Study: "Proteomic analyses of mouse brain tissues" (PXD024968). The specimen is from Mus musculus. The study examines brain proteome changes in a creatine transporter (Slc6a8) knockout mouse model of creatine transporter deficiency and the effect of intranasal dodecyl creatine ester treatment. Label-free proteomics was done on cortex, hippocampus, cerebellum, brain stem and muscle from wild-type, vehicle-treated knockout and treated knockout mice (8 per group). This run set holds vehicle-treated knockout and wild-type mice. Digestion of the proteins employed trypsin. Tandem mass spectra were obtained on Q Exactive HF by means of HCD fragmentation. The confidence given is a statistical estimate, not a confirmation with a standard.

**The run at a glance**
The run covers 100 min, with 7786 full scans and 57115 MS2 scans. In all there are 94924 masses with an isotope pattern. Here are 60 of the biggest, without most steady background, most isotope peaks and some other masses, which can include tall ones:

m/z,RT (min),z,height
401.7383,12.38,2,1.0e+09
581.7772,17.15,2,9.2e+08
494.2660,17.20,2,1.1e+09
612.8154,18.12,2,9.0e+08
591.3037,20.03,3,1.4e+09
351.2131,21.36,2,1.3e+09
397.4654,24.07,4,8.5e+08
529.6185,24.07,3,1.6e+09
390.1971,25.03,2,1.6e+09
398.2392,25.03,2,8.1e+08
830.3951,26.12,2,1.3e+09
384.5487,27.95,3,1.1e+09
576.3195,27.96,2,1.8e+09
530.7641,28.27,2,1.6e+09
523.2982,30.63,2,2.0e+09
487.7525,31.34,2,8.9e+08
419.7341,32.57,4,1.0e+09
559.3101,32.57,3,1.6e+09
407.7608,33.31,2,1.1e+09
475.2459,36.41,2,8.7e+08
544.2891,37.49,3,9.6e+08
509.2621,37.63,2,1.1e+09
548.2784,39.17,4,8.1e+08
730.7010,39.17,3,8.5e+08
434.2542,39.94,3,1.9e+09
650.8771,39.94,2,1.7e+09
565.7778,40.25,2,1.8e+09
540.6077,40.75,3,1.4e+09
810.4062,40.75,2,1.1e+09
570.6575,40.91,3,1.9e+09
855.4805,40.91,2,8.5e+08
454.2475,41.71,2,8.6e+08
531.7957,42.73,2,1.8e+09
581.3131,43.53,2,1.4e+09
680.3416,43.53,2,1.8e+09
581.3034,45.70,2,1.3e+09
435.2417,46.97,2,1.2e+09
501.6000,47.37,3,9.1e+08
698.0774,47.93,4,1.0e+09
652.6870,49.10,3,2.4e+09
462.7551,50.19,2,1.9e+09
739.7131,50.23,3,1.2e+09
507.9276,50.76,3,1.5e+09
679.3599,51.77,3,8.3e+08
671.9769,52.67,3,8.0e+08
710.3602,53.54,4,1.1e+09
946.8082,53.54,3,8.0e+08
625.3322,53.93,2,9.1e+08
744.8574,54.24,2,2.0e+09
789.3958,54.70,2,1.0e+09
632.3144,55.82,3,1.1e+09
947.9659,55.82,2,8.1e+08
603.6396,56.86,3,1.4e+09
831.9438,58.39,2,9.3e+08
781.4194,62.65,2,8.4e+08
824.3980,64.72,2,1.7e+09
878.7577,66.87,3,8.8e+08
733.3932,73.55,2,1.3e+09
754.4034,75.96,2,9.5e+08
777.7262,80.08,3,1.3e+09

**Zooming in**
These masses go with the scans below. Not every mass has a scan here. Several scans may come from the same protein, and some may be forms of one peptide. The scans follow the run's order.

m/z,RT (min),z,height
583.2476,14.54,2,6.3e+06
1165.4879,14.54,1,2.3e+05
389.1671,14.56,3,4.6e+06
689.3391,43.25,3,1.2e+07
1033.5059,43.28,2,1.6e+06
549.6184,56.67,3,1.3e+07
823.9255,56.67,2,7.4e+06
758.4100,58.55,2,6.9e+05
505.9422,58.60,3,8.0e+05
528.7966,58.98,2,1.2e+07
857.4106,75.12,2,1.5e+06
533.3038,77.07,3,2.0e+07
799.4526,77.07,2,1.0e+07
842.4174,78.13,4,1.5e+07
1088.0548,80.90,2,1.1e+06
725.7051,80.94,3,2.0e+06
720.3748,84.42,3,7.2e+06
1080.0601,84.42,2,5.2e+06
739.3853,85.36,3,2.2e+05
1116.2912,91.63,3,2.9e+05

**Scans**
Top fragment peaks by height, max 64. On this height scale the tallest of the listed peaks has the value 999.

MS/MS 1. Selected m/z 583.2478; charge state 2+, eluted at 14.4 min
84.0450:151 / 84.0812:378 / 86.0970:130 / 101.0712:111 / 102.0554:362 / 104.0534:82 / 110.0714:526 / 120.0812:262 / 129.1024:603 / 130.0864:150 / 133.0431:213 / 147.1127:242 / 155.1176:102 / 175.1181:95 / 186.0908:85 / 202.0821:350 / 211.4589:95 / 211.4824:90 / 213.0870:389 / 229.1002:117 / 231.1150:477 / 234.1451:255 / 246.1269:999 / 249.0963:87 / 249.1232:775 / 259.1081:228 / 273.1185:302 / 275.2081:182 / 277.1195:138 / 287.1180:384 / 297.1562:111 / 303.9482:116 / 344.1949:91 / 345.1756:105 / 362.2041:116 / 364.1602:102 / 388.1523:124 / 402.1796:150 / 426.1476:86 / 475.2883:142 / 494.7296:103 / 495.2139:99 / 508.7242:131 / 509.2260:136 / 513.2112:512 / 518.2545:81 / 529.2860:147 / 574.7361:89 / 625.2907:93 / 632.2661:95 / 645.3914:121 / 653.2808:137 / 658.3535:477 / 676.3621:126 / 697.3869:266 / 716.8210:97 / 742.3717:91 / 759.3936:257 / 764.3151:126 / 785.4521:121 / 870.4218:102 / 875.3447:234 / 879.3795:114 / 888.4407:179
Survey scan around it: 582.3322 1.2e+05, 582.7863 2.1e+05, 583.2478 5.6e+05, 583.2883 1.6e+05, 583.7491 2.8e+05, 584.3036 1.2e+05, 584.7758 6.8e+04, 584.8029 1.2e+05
Proposed sequence: C(cam)LQNHPEHM
Estimated confidence: 98%
From: Glycerol-3-phosphate dehydrogenase [NAD(+)], cytoplasmic (Gpd1, P13707)
Fragment assignments: 84.0450 is Imm-E-18 | 86.0970 is Imm-L/I | 101.0712 is Imm-Q | 102.0554 is Imm-E | 104.0534 is Imm-M | 110.0714 is Imm-H | 133.0431 is a1 | 246.1269 is a2 | 287.1180 is y2 | 364.1602 is HPE internal | 402.1796 is b3 | 508.7242 is b8^2 | 509.2260 is b8^2 isotope | 513.2112 is y4 | 574.7361 is precursor-17^2 | 625.2907 is a5 | 632.2661 is y5-18 | 653.2808 is b5 | 764.3151 is y6 | 875.3447 is y7-17 | 879.3795 is b7

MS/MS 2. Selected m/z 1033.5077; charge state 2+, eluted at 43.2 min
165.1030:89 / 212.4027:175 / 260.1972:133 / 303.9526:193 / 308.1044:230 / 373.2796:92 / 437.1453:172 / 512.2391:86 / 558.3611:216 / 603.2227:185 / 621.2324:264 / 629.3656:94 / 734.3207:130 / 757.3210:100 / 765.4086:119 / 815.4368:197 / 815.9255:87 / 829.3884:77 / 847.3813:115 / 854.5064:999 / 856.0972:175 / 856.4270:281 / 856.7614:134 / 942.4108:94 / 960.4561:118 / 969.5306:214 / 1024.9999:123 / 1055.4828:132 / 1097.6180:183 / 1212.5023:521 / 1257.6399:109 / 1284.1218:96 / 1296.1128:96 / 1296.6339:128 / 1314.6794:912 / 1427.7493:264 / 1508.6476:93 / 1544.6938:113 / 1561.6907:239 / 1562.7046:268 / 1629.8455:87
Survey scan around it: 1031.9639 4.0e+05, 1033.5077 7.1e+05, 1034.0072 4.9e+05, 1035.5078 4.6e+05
Proposed sequence: FC(cam)ETTIGC(cam)KDPAQGQLLK
Estimated confidence: 99%
From: Glycerol-3-phosphate dehydrogenase [NAD(+)], cytoplasmic (Gpd1, P13707)
Fragment assignments: 260.1972 is y2 | 308.1044 is b2 | 373.2796 is y3 | 437.1453 is b3 | 558.3611 is y5 | 621.2324 is b5-18 | 734.3207 is b6-18 | 815.4368 is y15^2 | 847.3813 is b15^2 | 854.5064 is y8 | 960.4561 is b17^2 | 969.5306 is y9 | 1024.9999 is precursor-17^2 | 1097.6180 is y10 | 1212.5023 is b10 | 1257.6399 is y11 | 1314.6794 is y12 | 1427.7493 is y13 | 1508.6476 is b13 | 1629.8455 is y15

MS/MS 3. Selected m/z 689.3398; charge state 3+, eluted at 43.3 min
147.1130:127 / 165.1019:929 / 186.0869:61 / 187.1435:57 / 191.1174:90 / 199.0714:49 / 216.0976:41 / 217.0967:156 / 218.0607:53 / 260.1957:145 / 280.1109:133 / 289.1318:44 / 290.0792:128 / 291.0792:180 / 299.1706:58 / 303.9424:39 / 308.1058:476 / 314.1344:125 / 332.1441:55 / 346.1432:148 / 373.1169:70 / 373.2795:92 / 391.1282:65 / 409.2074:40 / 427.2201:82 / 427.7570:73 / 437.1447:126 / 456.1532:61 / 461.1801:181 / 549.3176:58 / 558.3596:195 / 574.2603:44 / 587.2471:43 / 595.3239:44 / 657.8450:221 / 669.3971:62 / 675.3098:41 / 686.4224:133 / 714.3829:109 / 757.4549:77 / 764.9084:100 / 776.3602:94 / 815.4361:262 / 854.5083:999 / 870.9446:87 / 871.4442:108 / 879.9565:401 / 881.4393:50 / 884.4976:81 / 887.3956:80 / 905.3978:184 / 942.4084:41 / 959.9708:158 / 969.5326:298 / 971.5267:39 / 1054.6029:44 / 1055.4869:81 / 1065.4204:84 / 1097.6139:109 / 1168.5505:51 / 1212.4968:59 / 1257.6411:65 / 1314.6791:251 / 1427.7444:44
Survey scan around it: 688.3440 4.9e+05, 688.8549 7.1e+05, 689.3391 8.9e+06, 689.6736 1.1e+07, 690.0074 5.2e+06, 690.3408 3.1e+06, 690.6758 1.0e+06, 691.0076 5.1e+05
Same neutral mass as scan 2, at another charge and at about the same time. The peaks in common include scan 2's b10, y2, y3, y5, y8, y9, y12 and y15^2.
Proposed sequence: FC(cam)ETTIGC(cam)KDPAQGQLLK
Estimated confidence: 99%
From: Glycerol-3-phosphate dehydrogenase [NAD(+)], cytoplasmic (Gpd1, P13707)
Fragment assignments: 147.1130 is y1 | 186.0869 is QG internal | 187.1435 is y3^2 | 218.0607 is GC(cam) internal | 260.1957 is y2 | 280.1109 is a2 | 289.1318 is C(cam)K internal | 290.0792 is C(cam)E internal | 299.1706 is GQL internal | 308.1058 is b2 | 314.1344 is ETT-18 internal | 332.1441 is ETT internal | 373.1169 is C(cam)ET-18 internal | 373.2795 is y3 | 391.1282 is C(cam)ET internal | 427.7570 is y8^2 | 437.1447 is b3 | 461.1801 is GC(cam)KD internal | 549.3176 is y10^2 | 558.3596 is y5 | 657.8450 is y12^2 | 669.3971 is y6-17 | 686.4224 is y6 | 714.3829 is y13^2 | 757.4549 is y7 | 764.9084 is y14^2 | 815.4361 is y15^2 | 854.5083 is y8 | 870.9446 is y16-18^2 | 871.4442 is y16-17^2 | 879.9565 is y16^2 | 959.9708 is y17^2 | 969.5326 is y9 | 1212.4968 is b10 | 1314.6791 is y12

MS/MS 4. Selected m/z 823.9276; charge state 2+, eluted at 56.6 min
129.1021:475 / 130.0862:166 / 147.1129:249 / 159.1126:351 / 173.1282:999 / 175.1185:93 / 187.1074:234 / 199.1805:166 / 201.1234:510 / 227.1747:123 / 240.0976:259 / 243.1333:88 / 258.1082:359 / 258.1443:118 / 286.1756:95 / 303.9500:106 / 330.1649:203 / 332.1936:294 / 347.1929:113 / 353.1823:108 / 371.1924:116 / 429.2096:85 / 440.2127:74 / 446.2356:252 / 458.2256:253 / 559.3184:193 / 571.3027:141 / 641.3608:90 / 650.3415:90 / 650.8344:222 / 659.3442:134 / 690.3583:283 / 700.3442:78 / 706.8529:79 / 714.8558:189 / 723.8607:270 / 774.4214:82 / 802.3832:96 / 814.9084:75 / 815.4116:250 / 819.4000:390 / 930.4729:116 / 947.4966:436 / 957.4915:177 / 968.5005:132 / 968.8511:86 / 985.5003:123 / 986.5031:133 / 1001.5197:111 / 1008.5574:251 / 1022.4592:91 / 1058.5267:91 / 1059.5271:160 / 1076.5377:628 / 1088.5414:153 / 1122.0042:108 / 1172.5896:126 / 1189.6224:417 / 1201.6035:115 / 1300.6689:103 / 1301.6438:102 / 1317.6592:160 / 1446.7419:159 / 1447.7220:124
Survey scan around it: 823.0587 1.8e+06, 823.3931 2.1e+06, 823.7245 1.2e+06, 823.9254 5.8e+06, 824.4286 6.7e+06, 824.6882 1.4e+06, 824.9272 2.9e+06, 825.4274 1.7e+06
Proposed sequence: SIEQLEKEMLNGQK
Estimated confidence: 99%
From: Glycerol-3-phosphate dehydrogenase [NAD(+)], cytoplasmic (Gpd1, P13707)
Fragment assignments: 129.1021 is y1-18 | 130.0862 is y1-17 | 147.1129 is y1 | 173.1282 is a2 | 201.1234 is b2 | 240.0976 is EQ-18 internal | 243.1333 is IE internal | 258.1082 is EQ internal | 258.1443 is y2-17 | 330.1649 is b3 | 332.1936 is y3 | 353.1823 is IEQ-18 internal | 371.1924 is IEQ internal | 429.2096 is y4-17 | 440.2127 is b4-18 | 446.2356 is y4 | 458.2256 is b4 | 559.3184 is y5 | 571.3027 is b5 | 650.3415 is y11-18^2 | 650.8344 is y11-17^2 | 659.3442 is y11^2 | 690.3583 is y6 | 700.3442 is b6 | 714.8558 is y12-18^2 | 723.8607 is y12^2 | 802.3832 is y7-17 | 814.9084 is precursor-18^2 | 815.4116 is precursor-17^2 | 819.4000 is y7 | 930.4729 is y8-17 | 947.4966 is y8 | 957.4915 is b8 | 1058.5267 is y9-18 | 1059.5271 is y9-17 | 1076.5377 is y9 | 1088.5414 is b9 | 1172.5896 is y10-17 | 1189.6224 is y10 | 1201.6035 is b10 | 1300.6689 is y11-17 | 1446.7419 is y12

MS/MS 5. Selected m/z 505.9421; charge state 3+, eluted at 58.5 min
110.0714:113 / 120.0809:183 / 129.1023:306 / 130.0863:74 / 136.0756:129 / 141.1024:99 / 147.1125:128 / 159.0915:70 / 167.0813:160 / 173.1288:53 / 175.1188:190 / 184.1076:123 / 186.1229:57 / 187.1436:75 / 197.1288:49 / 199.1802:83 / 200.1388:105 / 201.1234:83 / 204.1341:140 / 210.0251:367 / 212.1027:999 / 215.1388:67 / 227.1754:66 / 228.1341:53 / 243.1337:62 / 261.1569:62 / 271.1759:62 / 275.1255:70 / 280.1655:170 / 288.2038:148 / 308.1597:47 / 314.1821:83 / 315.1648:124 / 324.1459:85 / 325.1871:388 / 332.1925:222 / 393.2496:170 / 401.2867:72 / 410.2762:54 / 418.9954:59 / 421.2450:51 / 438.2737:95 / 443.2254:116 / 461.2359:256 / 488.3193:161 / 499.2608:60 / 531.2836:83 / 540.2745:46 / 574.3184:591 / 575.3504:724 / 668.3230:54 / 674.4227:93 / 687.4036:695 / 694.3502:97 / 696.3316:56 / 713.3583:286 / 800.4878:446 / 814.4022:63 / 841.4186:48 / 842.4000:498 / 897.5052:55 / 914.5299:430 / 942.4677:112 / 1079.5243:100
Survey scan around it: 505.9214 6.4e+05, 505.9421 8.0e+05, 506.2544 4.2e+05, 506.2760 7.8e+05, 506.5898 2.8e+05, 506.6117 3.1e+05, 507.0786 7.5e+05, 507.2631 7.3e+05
Proposed sequence: NLRDVDEVSSLLR
Estimated confidence: 99%
From: T-complex protein 1 subunit theta (Cct8, P42932)
Fragment assignments: 175.1188 is y1 | 184.1076 is b3-17^2 | 200.1388 is a2 | 228.1341 is b2 | 271.1759 is y2-17 | 288.2038 is y2 | 401.2867 is y3 | 488.3193 is y4 | 499.2608 is b4 | 575.3504 is y5 | 674.4227 is y6 | 696.3316 is b6-17 | 713.3583 is b6 | 814.4022 is a7 | 842.4000 is b7

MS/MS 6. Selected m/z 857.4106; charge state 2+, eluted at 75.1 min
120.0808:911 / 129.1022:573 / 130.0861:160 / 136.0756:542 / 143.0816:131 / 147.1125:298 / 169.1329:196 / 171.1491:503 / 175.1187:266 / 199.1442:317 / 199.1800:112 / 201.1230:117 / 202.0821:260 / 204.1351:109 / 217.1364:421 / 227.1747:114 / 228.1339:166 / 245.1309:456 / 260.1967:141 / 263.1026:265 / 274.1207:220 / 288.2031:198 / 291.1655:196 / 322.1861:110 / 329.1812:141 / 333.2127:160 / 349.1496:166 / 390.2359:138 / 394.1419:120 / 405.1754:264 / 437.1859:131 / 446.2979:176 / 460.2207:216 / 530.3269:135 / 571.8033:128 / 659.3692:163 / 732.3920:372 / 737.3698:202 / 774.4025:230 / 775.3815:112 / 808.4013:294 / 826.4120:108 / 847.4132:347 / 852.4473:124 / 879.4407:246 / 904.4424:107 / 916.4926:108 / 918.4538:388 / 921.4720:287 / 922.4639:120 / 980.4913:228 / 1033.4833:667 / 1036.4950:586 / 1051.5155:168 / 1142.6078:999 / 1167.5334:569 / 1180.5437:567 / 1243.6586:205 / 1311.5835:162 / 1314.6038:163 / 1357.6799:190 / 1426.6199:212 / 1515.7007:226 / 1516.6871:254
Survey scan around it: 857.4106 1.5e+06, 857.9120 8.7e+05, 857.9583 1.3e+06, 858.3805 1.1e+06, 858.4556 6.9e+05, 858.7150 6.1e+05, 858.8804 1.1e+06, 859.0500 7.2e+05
Proposed sequence: VVSNFMDFDENGVLK
Estimated confidence: 99%
From: Cytosolic 5'-nucleotidase 3A (Nt5c3a, Q9D020)
Fragment assignments: 120.0808 is Imm-F | 129.1022 is y1-18 | 130.0861 is y1-17 | 147.1125 is y1 | 171.1491 is a2 | 199.1442 is b2 | 260.1967 is y2 | 349.1496 is SNF internal | 394.1419 is FMD internal | 530.3269 is y5 | 659.3692 is y6 | 774.4025 is y7 | 904.4424 is y8-17 | 921.4720 is y8 | 1036.4950 is y9 | 1167.5334 is y10 | 1314.6038 is y11 | 1515.7007 is y13
Looks chimeric with: AAFDMFDADGGGDISVK [z=2] - 143.0816 is b2 | 333.2127 is y3 | 405.1754 is b4 | 446.2979 is y4 | 732.3920 is y8 | 847.4132 is y9 | 918.4538 is y10 | 1033.4833 is y11 | 1180.5437 is y12 | 1311.5835 is y13 | 1426.6199 is y14

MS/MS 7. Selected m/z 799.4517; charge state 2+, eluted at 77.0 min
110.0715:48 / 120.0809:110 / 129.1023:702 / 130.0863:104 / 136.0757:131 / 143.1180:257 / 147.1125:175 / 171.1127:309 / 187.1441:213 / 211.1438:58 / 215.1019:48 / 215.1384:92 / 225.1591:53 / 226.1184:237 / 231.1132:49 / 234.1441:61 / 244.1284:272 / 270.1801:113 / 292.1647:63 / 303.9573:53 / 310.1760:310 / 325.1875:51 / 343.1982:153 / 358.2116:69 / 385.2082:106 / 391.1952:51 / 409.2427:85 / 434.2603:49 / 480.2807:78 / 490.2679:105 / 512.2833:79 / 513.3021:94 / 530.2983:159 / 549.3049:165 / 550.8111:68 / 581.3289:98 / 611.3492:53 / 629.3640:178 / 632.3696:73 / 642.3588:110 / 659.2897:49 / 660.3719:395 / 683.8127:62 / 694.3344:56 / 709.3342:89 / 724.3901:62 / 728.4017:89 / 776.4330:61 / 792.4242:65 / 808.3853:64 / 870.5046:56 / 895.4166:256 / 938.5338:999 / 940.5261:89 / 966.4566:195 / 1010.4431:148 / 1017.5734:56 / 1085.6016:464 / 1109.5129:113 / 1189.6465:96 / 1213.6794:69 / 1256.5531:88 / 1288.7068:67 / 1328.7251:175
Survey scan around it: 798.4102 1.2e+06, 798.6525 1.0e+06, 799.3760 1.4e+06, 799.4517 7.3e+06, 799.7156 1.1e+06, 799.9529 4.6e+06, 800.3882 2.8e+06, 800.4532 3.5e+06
Proposed sequence: GLVDKFPLFTAVYK
Estimated confidence: 99%
From: Glycerol-3-phosphate dehydrogenase [NAD(+)], cytoplasmic (Gpd1, P13707)
Fragment assignments: 120.0809 is Imm-F | 129.1023 is y1-18 | 130.0863 is y1-17 | 136.0757 is Imm-Y | 143.1180 is a2 | 147.1125 is y1 | 171.1127 is b2 | 211.1438 is PL internal | 215.1019 is VD internal | 244.1284 is DK internal | 270.1801 is b3 | 292.1647 is y2-18 | 310.1760 is y2 | 358.2116 is FPL internal | 385.2082 is b4 | 391.1952 is DKF internal | 409.2427 is y3 | 480.2807 is y4 | 513.3021 is b5 | 530.2983 is PLFTA internal | 550.8111 is b10-18^2 | 581.3289 is y5 | 629.3640 is PLFTAV internal | 642.3588 is b6-18 | 660.3719 is b6 | 728.4017 is y6 | 870.5046 is b8 | 938.5338 is y8 | 1017.5734 is b9 | 1085.6016 is y9 | 1189.6465 is b11 | 1328.7251 is y11
Looks chimeric with: TIQFVDWC(cam)PTGFK [z=2] - 215.1384 is b2 | 343.1982 is b3 | 490.2679 is b4 | 549.3049 is y5 | 709.3342 is y6 | 895.4166 is y7 | 1010.4431 is y8 | 1109.5129 is y9

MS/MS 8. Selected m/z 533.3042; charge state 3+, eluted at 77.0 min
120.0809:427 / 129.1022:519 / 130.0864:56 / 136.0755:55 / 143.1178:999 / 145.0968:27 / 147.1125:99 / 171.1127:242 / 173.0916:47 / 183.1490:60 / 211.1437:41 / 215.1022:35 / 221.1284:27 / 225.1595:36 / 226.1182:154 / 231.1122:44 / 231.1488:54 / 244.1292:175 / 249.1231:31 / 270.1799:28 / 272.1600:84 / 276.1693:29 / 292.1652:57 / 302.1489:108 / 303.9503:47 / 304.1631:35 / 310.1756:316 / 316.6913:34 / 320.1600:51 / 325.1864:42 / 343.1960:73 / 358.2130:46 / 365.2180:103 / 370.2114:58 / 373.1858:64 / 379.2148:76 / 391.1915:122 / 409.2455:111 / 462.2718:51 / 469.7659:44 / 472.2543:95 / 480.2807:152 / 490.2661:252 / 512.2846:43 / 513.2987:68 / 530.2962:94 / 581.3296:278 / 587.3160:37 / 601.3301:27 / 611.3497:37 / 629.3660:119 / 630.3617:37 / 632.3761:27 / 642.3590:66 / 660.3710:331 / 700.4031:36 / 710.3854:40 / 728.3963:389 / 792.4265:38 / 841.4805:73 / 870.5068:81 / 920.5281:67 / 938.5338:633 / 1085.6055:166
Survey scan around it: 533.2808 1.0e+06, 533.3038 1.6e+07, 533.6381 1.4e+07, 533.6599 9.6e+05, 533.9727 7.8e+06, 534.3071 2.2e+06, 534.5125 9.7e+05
The same neutral mass as scan 7, in a different charge state and at about the same time. The peaks in common include scan 7's y1, y2, y3, y4, y5, y6, y8 and y9.
Proposed sequence: GLVDKFPLFTAVYK
Estimated confidence: 99%
From: Glycerol-3-phosphate dehydrogenase [NAD(+)], cytoplasmic (Gpd1, P13707)
Fragment assignments: 120.0809 is Imm-F | 129.1022 is y1-18 | 130.0864 is y1-17 | 136.0755 is Imm-Y | 143.1178 is a2 | 145.0968 is TA-28 internal | 147.1125 is y1 | 171.1127 is b2 | 173.0916 is TA internal | 183.1490 is PL-28 internal | 211.1437 is PL internal | 215.1022 is VD internal | 221.1284 is FT-28 internal | 231.1122 is FT-18 internal | 244.1292 is DK internal | 249.1231 is FT internal | 270.1799 is b3 | 272.1600 is TAV internal | 276.1693 is KF internal | 292.1652 is y2-18 | 302.1489 is FTA-18 internal | 310.1756 is y2 | 320.1600 is FTA internal | 343.1960 is VDK internal | 358.2130 is FPL internal | 370.2114 is b7-18^2 | 379.2148 is b7^2 | 409.2455 is y3 | 462.2718 is y4-18 | 469.7659 is y8^2 | 480.2807 is y4 | 490.2661 is VDKF internal | 513.2987 is b5 | 530.2962 is PLFTA internal | 581.3296 is y5 | 629.3660 is PLFTAV internal | 632.3761 is a6 | 642.3590 is b6-18 | 660.3710 is b6 | 710.3854 is y6-18 | 728.3963 is y6 | 841.4805 is y7 | 870.5068 is b8 | 920.5281 is y8-18 | 938.5338 is y8 | 1085.6055 is y9

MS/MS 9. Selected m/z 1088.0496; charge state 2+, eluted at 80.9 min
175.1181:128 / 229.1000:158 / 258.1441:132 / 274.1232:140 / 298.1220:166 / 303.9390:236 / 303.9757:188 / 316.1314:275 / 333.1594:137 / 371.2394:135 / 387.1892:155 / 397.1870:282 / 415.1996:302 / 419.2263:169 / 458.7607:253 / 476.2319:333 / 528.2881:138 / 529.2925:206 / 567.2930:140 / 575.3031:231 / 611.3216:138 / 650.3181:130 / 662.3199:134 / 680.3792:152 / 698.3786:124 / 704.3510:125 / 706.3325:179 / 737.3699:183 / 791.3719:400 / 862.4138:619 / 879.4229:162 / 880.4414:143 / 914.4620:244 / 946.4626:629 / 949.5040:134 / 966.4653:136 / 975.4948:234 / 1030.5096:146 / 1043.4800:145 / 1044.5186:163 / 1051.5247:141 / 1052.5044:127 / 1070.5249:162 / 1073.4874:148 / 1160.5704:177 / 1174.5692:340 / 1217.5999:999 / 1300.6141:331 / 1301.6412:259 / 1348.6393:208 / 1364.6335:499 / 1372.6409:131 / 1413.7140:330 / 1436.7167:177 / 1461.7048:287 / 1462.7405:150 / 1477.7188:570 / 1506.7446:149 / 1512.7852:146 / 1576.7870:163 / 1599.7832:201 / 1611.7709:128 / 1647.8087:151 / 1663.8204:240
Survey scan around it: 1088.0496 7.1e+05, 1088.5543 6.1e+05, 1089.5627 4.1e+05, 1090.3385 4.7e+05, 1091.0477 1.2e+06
Proposed sequence: LGIPMSVLM(ox)GANIASEVAEEK
Estimated confidence: 90%
From: Glycerol-3-phosphate dehydrogenase [NAD(+)], cytoplasmic (Gpd1, P13707)
Fragment assignments: 229.1000 is PM internal | 258.1441 is y2-18 | 298.1220 is PMS-18 internal | 316.1314 is PMS internal | 387.1892 is y3-18 | 415.1996 is PMSV internal | 476.2319 is y4 | 528.2881 is PMSVL internal | 575.3031 is y5 | 680.3792 is b7-18 | 704.3510 is y6 | 791.3719 is y7 | 862.4138 is y8 | 914.4620 is y18-64^2 | 946.4626 is y18^2 | 975.4948 is y9 | 1160.5704 is y11 | 1217.5999 is y12 | 1364.6335 is y13 | 1413.7140 is y14-64 | 1477.7188 is y14 | 1512.7852 is y15-64 | 1576.7870 is y15 | 1663.8204 is y16

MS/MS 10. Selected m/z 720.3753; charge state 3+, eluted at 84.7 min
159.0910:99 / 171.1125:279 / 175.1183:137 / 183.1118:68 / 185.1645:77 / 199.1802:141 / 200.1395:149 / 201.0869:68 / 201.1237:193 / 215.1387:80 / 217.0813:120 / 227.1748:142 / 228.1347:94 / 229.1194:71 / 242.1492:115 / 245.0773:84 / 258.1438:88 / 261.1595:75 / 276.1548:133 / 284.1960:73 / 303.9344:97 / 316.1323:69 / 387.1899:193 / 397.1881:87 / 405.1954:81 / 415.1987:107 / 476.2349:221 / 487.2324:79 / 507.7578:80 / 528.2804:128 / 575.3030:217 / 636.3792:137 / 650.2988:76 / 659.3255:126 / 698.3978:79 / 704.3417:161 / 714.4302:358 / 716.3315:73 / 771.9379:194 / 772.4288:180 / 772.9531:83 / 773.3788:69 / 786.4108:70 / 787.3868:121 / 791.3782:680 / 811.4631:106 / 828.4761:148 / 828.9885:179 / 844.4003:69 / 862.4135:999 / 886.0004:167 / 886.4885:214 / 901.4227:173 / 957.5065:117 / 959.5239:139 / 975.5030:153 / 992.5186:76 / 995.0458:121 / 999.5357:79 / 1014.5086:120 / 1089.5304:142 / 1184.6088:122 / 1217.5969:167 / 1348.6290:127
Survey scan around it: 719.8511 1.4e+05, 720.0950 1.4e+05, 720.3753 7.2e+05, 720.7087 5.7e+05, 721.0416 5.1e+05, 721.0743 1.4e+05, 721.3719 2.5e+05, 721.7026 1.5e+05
Compared with scan 9, the neutral mass is about 15.98 Da lighter. Shared peaks include that scan's y4, y5, y6, y7, y8, y9 and y12. Moved by the same mass: that scan's y13 to 1348.6290.
Proposed sequence: LGIPMSVLMGANIASEVAEEK
Estimated confidence: 99%
From: Glycerol-3-phosphate dehydrogenase [NAD(+)], cytoplasmic (Gpd1, P13707)
Fragment assignments: 171.1125 is b2 | 200.1395 is NI-28 internal | 201.0869 is AE internal | 201.1237 is EV-28 internal | 217.0813 is SE internal | 228.1347 is NI internal | 229.1194 is EV internal | 258.1438 is y2-18 | 276.1548 is y2 | 284.1960 is b3 | 316.1323 is PMS internal | 387.1899 is y3-18 | 405.1954 is y3 | 415.1987 is PMSV internal | 476.2349 is y4 | 528.2804 is PMSVL internal | 575.3030 is y5 | 659.3255 is PMSVLM internal | 698.3978 is b7 | 704.3417 is y6 | 791.3782 is y7 | 811.4631 is b8 | 844.4003 is y8-18 | 862.4135 is y8 | 975.5030 is y9 | 999.5357 is b10 | 1014.5086 is y20-18^2 | 1089.5304 is y10 | 1184.6088 is b12 | 1217.5969 is y12 | 1348.6290 is y13

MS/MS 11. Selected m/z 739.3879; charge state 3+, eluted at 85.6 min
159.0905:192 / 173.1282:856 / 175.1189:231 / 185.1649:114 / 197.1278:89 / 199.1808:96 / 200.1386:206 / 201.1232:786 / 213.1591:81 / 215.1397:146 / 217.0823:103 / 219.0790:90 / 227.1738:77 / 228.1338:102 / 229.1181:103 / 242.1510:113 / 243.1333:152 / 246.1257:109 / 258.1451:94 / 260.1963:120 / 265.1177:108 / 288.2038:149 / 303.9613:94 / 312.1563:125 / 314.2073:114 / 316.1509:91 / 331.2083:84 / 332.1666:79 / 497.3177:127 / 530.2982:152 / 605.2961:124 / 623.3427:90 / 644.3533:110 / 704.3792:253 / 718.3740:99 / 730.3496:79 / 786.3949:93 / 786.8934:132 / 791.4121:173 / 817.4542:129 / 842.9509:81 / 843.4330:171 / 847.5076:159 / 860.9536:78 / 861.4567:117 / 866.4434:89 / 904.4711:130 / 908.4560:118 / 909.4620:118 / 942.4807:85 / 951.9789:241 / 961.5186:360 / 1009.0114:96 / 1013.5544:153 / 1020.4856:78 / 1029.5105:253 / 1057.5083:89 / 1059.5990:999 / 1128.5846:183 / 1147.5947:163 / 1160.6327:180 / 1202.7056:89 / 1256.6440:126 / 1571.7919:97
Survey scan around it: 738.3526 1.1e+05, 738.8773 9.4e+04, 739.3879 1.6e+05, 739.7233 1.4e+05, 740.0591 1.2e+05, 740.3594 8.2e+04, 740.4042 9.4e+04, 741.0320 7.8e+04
Proposed sequence: SLLSMLSDLQVYKDSFELK
Estimated confidence: 99%
From: Cullin-4A (Cul4a, Q3TCH7)
Fragment assignments: 173.1282 is a2 | 201.1232 is b2 | 260.1963 is y2 | 314.2073 is b3 | 316.1509 is LSD internal | 623.3427 is y5 | 786.3949 is y13^2 | 786.8934 is y13^2 isotope | 842.9509 is y14^2 | 908.4560 is y15^2 | 942.4807 is b9-18 | 951.9789 is y16^2 | 1029.5105 is y8 | 1128.5846 is y9 | 1256.6440 is y10 | 1571.7919 is y13

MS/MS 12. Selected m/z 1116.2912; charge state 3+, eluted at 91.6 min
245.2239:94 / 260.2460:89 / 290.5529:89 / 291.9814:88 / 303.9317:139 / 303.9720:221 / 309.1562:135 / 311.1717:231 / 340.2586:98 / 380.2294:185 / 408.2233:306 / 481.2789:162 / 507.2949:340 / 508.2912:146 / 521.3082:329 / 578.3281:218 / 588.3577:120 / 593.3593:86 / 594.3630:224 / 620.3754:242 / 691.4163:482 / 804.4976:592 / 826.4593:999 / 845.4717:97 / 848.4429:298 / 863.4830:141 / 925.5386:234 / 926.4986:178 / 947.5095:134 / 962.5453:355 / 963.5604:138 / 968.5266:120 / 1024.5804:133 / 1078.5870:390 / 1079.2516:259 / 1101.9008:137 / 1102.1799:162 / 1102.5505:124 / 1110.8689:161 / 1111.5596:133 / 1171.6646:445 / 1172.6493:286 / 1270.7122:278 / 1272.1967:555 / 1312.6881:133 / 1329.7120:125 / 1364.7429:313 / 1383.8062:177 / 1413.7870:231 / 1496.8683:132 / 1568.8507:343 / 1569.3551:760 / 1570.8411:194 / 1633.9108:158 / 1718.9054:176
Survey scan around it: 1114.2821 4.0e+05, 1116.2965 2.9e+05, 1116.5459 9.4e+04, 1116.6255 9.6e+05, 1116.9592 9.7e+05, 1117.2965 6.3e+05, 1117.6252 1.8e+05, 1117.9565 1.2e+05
Proposed sequence: LPPNVVAIPDVVQAATGADILVFVVPHQFIGK, carrying a sodium ion in place of a proton (+21.982 Da) at an undetermined site
Estimated confidence: 40%
From: Glycerol-3-phosphate dehydrogenase [NAD(+)], cytoplasmic (Gpd1, P13707), if the peptide is right
Fragment assignments: 309.1562 is PPN internal | 311.1717 is PNV internal | 408.2233 is PPNV internal | 481.2789 is PNVVA internal | 507.2949 is PPNVV internal | 521.3082 is b5 | 578.3281 is PPNVVA internal | 594.3630 is PNVVAI internal | 620.3754 is b6 | 691.4163 is b7 | 804.4976 is b8 | 826.4593 is y7 | 925.5386 is y8 | 1024.5804 is y9 | 1171.6646 is y10 | 1270.7122 is y11 | 1272.1967 is y24^2 | 1383.8062 is y12 | 1413.7870 is b14 | 1568.8507 is y30^2 | 1569.3551 is y30^2 isotope | 1633.9108 is y14

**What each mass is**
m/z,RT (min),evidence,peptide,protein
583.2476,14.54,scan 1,C(cam)LQNHPEHM,Gpd1
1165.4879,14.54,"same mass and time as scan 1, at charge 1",C(cam)LQNHPEHM,Gpd1
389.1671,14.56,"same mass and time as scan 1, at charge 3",C(cam)LQNHPEHM,Gpd1
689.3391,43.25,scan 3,FC(cam)ETTIGC(cam)KDPAQGQLLK,Gpd1
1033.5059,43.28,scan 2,FC(cam)ETTIGC(cam)KDPAQGQLLK,Gpd1
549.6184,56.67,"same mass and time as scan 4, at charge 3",SIEQLEKEMLNGQK,Gpd1
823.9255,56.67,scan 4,SIEQLEKEMLNGQK,Gpd1
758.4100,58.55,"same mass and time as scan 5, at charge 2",NLRDVDEVSSLLR,Cct8
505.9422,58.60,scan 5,NLRDVDEVSSLLR,Cct8
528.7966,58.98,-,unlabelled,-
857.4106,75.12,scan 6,VVSNFMDFDENGVLK,Nt5c3a
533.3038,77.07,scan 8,GLVDKFPLFTAVYK,Gpd1
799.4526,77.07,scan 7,GLVDKFPLFTAVYK,Gpd1
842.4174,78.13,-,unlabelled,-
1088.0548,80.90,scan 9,LGIPMSVLM(ox)GANIASEVAEEK,Gpd1
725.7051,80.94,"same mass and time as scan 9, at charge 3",LGIPMSVLM(ox)GANIASEVAEEK,Gpd1
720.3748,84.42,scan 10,LGIPMSVLMGANIASEVAEEK,Gpd1
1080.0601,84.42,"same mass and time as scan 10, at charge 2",LGIPMSVLMGANIASEVAEEK,Gpd1
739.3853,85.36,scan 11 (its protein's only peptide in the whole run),SLLSMLSDLQVYKDSFELK,Cul4a (rests on one peptide)
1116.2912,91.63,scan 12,"LPPNVVAIPDVVQAATGADILVFVVPHQFIGK and a sodium ion in place of a proton (+21.982 Da), position not fixed by the fragments (only a guess)","Gpd1, if the peptide is right"

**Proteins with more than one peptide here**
- Scans 1, 2, 3, 4, 7, 8, 9 and 10: 5 peptides of Glycerol-3-phosphate dehydrogenase [NAD(+)], cytoplasmic (Gpd1, P13707). These scans cover residues 140-178, 283-296, 314-327 and 341-349 of its 349 residues. Scan 12 may belong here too.